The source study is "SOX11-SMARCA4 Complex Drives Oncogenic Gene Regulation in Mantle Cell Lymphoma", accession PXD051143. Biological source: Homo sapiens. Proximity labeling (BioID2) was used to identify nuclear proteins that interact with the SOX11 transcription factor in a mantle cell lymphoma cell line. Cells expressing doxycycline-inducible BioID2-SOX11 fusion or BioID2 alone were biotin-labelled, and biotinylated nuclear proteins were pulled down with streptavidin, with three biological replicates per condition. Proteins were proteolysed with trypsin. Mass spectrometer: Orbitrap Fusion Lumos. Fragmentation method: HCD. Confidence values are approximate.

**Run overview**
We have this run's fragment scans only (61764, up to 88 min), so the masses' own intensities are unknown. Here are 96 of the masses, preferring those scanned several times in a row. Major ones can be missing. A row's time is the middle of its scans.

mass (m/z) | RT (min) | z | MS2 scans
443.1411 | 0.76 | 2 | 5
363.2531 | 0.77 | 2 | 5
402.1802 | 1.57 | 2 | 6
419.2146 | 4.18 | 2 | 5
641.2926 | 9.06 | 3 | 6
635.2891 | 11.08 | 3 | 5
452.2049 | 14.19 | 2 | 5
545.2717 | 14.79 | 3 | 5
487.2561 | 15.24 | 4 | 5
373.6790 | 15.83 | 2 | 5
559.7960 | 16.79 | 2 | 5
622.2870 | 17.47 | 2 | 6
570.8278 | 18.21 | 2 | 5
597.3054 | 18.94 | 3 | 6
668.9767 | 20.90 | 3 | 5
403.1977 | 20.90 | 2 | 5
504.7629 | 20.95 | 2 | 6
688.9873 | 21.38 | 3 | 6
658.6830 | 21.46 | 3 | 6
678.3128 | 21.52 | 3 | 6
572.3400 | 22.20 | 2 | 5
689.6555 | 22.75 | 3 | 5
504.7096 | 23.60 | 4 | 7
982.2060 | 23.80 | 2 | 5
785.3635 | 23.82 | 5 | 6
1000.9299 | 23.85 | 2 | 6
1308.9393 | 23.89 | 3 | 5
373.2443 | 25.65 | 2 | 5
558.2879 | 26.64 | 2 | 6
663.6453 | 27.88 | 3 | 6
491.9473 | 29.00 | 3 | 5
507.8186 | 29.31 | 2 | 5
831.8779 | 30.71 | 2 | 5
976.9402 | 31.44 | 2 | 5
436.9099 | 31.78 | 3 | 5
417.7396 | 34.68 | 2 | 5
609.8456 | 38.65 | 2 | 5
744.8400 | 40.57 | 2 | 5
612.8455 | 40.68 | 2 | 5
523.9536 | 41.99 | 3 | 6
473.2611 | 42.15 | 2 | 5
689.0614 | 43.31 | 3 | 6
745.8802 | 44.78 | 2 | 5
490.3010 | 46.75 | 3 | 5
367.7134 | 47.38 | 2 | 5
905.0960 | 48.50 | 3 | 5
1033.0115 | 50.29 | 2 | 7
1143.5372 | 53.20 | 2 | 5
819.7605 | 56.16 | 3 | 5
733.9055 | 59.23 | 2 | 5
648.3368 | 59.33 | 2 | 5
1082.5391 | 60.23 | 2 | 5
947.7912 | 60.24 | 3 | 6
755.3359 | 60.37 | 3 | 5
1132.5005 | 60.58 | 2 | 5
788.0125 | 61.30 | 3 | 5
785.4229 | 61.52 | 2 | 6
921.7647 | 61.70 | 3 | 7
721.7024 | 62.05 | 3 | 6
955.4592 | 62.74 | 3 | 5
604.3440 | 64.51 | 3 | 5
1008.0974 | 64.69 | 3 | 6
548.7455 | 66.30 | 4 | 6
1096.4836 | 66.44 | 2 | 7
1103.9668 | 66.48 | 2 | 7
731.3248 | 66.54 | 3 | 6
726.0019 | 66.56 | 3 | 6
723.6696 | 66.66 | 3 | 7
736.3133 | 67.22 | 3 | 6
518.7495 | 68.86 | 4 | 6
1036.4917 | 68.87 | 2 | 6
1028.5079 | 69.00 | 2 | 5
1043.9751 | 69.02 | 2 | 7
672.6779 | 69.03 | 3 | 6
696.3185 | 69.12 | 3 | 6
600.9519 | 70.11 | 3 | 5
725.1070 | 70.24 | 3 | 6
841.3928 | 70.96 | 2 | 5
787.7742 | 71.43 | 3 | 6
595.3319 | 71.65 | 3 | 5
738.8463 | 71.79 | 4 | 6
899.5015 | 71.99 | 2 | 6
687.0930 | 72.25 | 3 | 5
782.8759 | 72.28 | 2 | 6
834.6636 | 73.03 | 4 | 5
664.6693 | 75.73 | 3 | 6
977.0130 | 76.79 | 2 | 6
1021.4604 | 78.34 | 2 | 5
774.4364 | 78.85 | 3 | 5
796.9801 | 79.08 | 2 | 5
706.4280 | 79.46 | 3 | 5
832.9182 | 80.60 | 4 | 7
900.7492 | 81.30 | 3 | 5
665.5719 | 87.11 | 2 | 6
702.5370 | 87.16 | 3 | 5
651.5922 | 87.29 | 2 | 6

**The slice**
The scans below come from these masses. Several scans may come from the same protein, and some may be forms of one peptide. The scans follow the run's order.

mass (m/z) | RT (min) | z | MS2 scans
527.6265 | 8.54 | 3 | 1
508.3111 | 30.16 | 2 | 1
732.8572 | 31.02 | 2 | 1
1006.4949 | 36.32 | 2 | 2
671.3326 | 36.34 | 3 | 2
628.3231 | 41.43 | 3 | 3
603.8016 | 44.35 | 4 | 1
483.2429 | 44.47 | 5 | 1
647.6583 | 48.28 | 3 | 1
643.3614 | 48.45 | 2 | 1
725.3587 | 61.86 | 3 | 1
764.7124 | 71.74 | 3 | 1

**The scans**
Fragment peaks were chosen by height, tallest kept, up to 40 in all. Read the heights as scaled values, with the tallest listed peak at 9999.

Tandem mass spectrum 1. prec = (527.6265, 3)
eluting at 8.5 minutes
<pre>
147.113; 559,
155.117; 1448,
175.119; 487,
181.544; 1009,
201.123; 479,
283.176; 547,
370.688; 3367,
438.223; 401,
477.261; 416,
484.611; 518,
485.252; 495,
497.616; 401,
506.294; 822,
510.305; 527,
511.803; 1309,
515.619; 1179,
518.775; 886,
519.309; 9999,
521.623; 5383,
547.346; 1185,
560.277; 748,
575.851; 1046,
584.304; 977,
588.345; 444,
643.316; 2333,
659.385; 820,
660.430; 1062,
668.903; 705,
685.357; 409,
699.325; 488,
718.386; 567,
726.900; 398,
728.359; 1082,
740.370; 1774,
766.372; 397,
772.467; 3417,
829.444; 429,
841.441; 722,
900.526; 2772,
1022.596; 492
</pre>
What each peak is:
y1	147.113
y4	547.346
y5	660.430
y9	1022.596
y9++	511.803
y10++	575.851
y12++	668.903
y13+++	484.611
b8-H2O	766.372
precursor-H2O+++	521.623
internal-KPG	283.176
Best candidate: EDSVKPGAHLTVK[Lactyl]K, 35% or anything else, 65%
Source protein: Heterogeneous nuclear ribonucleoprotein A3 (HNRNPA3, P51991), if the peptide is right

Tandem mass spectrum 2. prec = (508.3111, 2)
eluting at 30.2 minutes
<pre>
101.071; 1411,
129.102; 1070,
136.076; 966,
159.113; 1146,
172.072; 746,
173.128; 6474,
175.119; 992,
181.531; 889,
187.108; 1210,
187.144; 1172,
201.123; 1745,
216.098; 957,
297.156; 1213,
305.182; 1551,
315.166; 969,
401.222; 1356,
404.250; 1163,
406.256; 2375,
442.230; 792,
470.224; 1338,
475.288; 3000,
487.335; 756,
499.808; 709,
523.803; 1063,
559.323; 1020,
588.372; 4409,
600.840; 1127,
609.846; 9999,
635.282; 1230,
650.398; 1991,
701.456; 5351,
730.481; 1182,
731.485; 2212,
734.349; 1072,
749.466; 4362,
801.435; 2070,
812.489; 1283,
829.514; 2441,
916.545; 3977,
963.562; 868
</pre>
What each peak is:
y3	305.182
y4	404.250
y5	475.288
y6	588.372
y7	701.456
y8	829.514
y9	916.545
b2	187.108
b3	315.166
b8	812.489
y1-H2O	129.102
y8-H2O++	406.256
b3-H2O	297.156
a2	159.113
imm. Q	101.071
Best candidate: VSQLLAVTGK, 99%
Source protein: Core-binding factor subunit beta (CBFB, Q13951)

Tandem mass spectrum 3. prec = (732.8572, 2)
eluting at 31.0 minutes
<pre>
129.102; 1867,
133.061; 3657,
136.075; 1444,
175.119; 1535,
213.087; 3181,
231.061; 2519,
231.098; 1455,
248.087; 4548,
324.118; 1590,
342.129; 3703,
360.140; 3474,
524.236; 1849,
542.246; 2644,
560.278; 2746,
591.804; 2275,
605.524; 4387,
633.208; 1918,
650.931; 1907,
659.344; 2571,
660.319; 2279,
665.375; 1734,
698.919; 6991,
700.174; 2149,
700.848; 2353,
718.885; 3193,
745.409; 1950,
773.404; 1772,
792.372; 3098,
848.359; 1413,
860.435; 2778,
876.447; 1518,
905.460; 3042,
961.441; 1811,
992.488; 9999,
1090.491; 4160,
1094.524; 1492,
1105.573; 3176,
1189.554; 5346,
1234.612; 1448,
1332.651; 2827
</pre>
What each peak is:
y1	133.061
y2	248.087
y7	792.372
y8	905.460
y9	992.488
y10	1105.573
y11	1234.612
b2	231.098
b3	360.140
b12	1332.651
y2-NH3	231.061
b2-H2O	213.087
b3-H2O	342.129
b5-H2O	542.246
Best candidate: ETEISLKDSTLDN, 99%
Source protein: PC4 and SFRS1-interacting protein (PSIP1, O75475)
Apparently also in the isolation window: M[Oxidation]KVELC[Carbamidomethyl]SFSGYK/2 at m/z 732.85, with y7 848.359, y8 961.441, y9 1090.491, y10 1189.554

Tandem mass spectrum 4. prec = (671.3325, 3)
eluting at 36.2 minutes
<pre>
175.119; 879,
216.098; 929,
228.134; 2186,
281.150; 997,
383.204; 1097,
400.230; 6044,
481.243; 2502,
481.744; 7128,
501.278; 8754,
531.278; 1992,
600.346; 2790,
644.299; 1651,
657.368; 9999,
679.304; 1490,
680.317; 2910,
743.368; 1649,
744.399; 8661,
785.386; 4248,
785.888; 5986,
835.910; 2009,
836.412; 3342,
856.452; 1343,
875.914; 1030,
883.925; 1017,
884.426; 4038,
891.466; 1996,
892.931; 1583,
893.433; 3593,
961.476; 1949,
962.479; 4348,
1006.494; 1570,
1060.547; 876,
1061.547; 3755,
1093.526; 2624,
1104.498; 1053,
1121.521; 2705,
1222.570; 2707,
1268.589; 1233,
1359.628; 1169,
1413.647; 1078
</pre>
What each peak is:
y1	175.119
y3	400.230
y4	501.278
y5	600.346
y6	657.368
y7	744.399
y8	891.466
y10	1093.526
y11	1222.570
y12	1359.628
y12++	680.317
y14++	785.386
y15++	835.910
y16++	892.931
b3	228.134
b10	1006.494
b11	1121.521
b12	1268.589
y3-NH3	383.204
y16-H2O++	883.925
y16-NH3++	884.426
b11-NH3	1104.498
internal-NT	216.098
internal-PLHESD	679.304
y14++ isotope	785.888
y15++ isotope	836.412
Best candidate: GGLNTPLHESDFSGVTPQR, 99%
Source protein: Cell division cycle 5-like protein (CDC5L, Q99459)

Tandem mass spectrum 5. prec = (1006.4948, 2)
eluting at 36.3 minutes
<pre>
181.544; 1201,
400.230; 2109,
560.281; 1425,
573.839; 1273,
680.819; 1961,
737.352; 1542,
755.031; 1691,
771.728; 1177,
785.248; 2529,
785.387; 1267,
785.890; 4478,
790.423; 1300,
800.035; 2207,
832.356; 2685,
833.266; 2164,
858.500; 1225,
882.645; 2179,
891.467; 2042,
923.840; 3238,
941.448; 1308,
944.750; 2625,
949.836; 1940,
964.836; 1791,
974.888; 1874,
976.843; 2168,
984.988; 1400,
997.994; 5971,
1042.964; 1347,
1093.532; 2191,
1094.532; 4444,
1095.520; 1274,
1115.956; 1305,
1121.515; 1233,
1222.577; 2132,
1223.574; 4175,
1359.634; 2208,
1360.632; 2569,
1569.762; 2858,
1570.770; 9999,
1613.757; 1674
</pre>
The same neutral mass as scan 4, at another charge and at about the same time. The peaks in common include that scan's b11, y3, y8, y10, y11, y12 and y14++.
What each peak is:
y3	400.230
y8	891.467
y10	1093.532
y11	1222.577
y12	1359.634
y14	1569.762
y14++	785.387
b8	790.423
b11	1121.515
precursor-NH3++	997.994
y12 isotope	1360.632
Best candidate: GGLNTPLHESDFSGVTPQR, 90%
Source protein: Cell division cycle 5-like protein (CDC5L, Q99459)

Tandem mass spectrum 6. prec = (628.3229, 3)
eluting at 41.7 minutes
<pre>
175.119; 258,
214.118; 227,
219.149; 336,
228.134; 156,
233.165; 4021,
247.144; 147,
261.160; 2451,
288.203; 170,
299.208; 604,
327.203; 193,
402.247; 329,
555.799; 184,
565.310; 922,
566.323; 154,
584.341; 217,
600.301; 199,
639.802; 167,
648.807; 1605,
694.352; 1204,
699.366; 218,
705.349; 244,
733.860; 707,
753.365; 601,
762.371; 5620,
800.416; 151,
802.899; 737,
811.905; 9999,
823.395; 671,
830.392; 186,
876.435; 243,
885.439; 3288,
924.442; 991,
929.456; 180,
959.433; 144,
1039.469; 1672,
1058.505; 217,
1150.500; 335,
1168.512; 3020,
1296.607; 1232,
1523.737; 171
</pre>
What each peak is:
y1	175.119
y2	288.203
y3	402.247
y4	565.310
y5	694.352
y6	823.395
y7	924.442
y8	1039.469
y9	1168.512
y10	1296.607
y10++	648.807
y11++	705.349
y12++	733.860
y13	1523.737
y13++	762.371
y14++	811.905
y15++	885.439
b2	261.160
y9-H2O	1150.500
y10-H2O++	639.802
y13-H2O++	753.365
y14-H2O++	802.899
y15-H2O++	876.435
a2	233.165
internal-VGG	214.118
internal-FV-CO	219.149
internal-NL	228.134
internal-FV	247.144
internal-GIK	299.208
internal-VGGI	327.203
Best candidate: IFVGGIKEDTEEYNLR, 99%
Source protein: Heterogeneous nuclear ribonucleoprotein A3 (HNRNPA3, P51991)

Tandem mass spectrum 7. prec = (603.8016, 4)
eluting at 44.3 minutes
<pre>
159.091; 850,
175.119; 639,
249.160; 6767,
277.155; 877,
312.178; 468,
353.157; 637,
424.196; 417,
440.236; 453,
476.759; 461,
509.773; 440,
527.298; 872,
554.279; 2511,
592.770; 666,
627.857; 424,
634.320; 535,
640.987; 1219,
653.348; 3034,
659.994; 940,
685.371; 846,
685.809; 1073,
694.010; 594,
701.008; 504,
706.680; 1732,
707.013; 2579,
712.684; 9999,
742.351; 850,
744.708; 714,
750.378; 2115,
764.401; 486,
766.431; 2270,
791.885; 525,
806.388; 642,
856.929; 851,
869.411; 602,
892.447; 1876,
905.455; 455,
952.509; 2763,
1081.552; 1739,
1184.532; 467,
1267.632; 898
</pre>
What each peak is:
y1	175.119
y2	312.178
y3	440.236
y4	554.279
y5	653.348
y6	766.431
y7	952.509
y7++	476.759
y8	1081.552
y9	1267.632
y9++	634.320
y13++	856.929
y14++	892.447
y15+++	640.987
y16+++	659.994
y18+++	712.684
y19+++	750.378
b2	277.155
b18+++	701.008
a2	249.160
internal-GTGH	353.157
imm. W	159.091
Best candidate: YIGTGHADTTKWEWLVNQHR, 99%
Source protein: Splicing factor 3B subunit 5 (SF3B5, Q9BWJ5)

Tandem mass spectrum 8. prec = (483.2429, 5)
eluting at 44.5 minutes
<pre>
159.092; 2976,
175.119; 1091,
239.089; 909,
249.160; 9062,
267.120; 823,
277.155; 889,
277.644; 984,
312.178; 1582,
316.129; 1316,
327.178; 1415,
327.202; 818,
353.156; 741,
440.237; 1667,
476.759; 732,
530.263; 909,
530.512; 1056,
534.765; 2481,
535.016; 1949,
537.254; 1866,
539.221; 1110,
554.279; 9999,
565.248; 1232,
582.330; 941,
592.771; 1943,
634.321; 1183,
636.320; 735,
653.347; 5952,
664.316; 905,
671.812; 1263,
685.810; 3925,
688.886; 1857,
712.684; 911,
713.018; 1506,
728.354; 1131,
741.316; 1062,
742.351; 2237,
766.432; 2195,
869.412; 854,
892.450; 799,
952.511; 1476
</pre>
Same neutral mass as scan 7, at another charge and at about the same time. Recurring here: that scan's y4, y5, y6, y7, y7++, y9++, y14++ and y18+++.
What each peak is:
y1	175.119
y2	312.178
y3	440.237
y4	554.279
y4++	277.644
y5	653.347
y5++	327.178
y6	766.432
y7	952.511
y7++	476.759
y9++	634.321
y14++	892.450
y18+++	712.684
b2	277.155
y4-NH3	537.254
y5-NH3	636.320
a2	249.160
internal-WE	316.129
internal-LVN	327.202
internal-GTGH	353.156
imm. W	159.092
y18+++ isotope	713.018
Best candidate: YIGTGHADTTKWEWLVNQHR, 99%
Source protein: Splicing factor 3B subunit 5 (SF3B5, Q9BWJ5)

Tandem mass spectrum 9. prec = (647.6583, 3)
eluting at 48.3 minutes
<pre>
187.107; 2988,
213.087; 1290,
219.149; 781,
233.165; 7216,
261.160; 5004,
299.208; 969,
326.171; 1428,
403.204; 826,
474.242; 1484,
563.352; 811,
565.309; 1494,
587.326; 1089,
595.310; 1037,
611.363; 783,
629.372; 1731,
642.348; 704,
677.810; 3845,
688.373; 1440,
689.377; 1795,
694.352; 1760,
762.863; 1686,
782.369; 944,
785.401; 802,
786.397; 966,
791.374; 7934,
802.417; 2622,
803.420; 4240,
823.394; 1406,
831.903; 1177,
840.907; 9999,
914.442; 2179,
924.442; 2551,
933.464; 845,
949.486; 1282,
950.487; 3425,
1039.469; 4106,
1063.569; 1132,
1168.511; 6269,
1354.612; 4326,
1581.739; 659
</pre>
Relative to scan 6, this peptide measures about 58.01 Da heavier. The peaks in common include scan 6's b2, y4, y5, y6, y7, y8 and y9. Moved by the same mass, divided by the ion's charge: that scan's y10 to 1354.612, y10++ to 677.810, y12++ to 762.863, y13 to 1581.739, y13++ to 791.374.
What each peak is:
y4	565.309
y5	694.352
y6	823.394
y7	924.442
y8	1039.469
y9	1168.511
y10	1354.612
y10++	677.810
y12++	762.863
y13	1581.739
y13++	791.374
y14++	840.907
y15++	914.442
b2	261.160
y13-H2O++	782.369
y14-H2O++	831.903
a2	233.165
Best candidate: IFVGGIK[Carboxymethyl]EDTEEYNLR, 75% or anything else, 25%
Source protein: Heterogeneous nuclear ribonucleoprotein A3 (HNRNPA3, P51991), if the peptide is right

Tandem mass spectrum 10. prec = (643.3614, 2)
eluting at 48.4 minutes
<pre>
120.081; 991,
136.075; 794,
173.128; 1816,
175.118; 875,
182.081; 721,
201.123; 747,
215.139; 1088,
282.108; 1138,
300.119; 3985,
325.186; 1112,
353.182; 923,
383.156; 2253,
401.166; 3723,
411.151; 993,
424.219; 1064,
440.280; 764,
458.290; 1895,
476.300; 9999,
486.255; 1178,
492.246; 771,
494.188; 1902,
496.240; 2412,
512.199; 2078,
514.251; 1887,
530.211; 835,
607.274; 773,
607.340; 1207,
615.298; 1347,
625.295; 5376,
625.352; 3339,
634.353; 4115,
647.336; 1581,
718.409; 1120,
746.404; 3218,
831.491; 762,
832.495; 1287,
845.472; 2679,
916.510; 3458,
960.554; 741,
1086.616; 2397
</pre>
What each peak is:
y1	175.118
y5	647.336
y6	746.404
y7	845.472
y8	916.510
y10	1086.616
b4-NH3	353.182
b5-NH3	424.219
precursor-H2O++	634.353
Best candidate: QAGLAVVLETER, 99%
Source protein: Zinc finger protein 318 (ZNF318, Q5VUA4)

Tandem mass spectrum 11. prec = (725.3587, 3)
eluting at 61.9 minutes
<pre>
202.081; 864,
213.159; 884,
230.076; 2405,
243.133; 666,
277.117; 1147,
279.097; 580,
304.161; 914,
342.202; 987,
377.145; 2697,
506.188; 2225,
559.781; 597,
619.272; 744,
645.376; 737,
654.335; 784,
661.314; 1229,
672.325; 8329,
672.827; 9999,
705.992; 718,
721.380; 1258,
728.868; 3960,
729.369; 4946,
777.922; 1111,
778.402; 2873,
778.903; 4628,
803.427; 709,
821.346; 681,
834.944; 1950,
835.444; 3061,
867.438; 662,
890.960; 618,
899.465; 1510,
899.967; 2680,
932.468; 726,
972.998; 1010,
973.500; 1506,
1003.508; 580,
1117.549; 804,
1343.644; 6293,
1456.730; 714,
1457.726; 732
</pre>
What each peak is:
y2	304.161
y6	803.427
y7	932.468
y8	1003.508
y9	1117.549
y11	1343.644
y11++	672.325
y12	1456.730
y12++	728.868
y13++	778.402
y14++	834.944
y15++	899.465
y16++	972.998
b2	230.076
b3	377.145
b4	506.188
b5	619.272
a2	202.081
internal-IV	213.159
internal-EI	243.133
internal-FE	277.117
internal-EIV	342.202
y11++ isotope	672.827
y12++ isotope	729.369
y13++ isotope	778.903
y14++ isotope	835.444
y15++ isotope	899.967
y16++ isotope	973.500
y12 isotope	1457.726
Best candidate: NDFEIVLPENAEKELEER, 99%
Source protein: Cell division cycle 5-like protein (CDC5L, Q99459)

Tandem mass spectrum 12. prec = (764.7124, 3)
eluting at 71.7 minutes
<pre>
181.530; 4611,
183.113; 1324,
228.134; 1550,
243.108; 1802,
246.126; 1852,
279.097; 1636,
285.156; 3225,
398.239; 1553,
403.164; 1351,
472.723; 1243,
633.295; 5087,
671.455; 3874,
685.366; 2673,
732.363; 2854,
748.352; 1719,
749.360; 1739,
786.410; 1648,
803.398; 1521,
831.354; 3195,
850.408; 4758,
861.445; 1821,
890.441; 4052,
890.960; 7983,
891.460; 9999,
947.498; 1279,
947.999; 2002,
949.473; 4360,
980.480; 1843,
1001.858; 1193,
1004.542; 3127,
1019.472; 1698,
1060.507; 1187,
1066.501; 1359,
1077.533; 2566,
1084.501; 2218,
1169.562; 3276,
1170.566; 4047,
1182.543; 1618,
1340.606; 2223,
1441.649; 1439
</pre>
What each peak is:
y6	749.360
y7	850.408
y8	949.473
y9	1077.533
b3	403.164
b7	831.354
y6-CH4SO	685.366
y7-CH4SO	786.410
y9-NH3	1060.507
b10-H2O	1084.501
a2	246.126
Best candidate: C[Carbamidomethyl]IEALDELASLQVTM[Oxidation]QQAQK, 90%
Source protein: PC4 and SFRS1-interacting protein (PSIP1, O75475)

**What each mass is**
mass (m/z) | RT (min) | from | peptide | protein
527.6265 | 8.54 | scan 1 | EDSVKPGAHLTVK[Lactyl]K (only a guess) | HNRNPA3, if the peptide is right
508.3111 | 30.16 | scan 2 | VSQLLAVTGK | CBFB
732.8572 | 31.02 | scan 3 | ETEISLKDSTLDN | PSIP1
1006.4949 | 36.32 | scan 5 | GGLNTPLHESDFSGVTPQR | CDC5L
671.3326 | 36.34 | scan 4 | GGLNTPLHESDFSGVTPQR | CDC5L
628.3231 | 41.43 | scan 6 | IFVGGIKEDTEEYNLR | HNRNPA3
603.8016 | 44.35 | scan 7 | YIGTGHADTTKWEWLVNQHR | SF3B5
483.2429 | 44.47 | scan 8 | YIGTGHADTTKWEWLVNQHR | SF3B5
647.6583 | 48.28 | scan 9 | IFVGGIK[Carboxymethyl]EDTEEYNLR (uncertain) | HNRNPA3, if the peptide is right
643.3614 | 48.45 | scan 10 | QAGLAVVLETER | ZNF318
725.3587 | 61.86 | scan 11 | NDFEIVLPENAEKELEER | CDC5L
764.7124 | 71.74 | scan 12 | C[Carbamidomethyl]IEALDELASLQVTM[Oxidation]QQAQK | PSIP1

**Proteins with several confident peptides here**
- Scans 3 and 12: 2 peptides of PC4 and SFRS1-interacting protein (PSIP1, O75475). These scans cover residues 373-392 and 518-530 of its 530 residues.
- Scans 4, 5 and 11: 2 peptides of Cell division cycle 5-like protein (CDC5L, Q99459). These scans cover residues 381-399 and 488-505 of its 802 residues.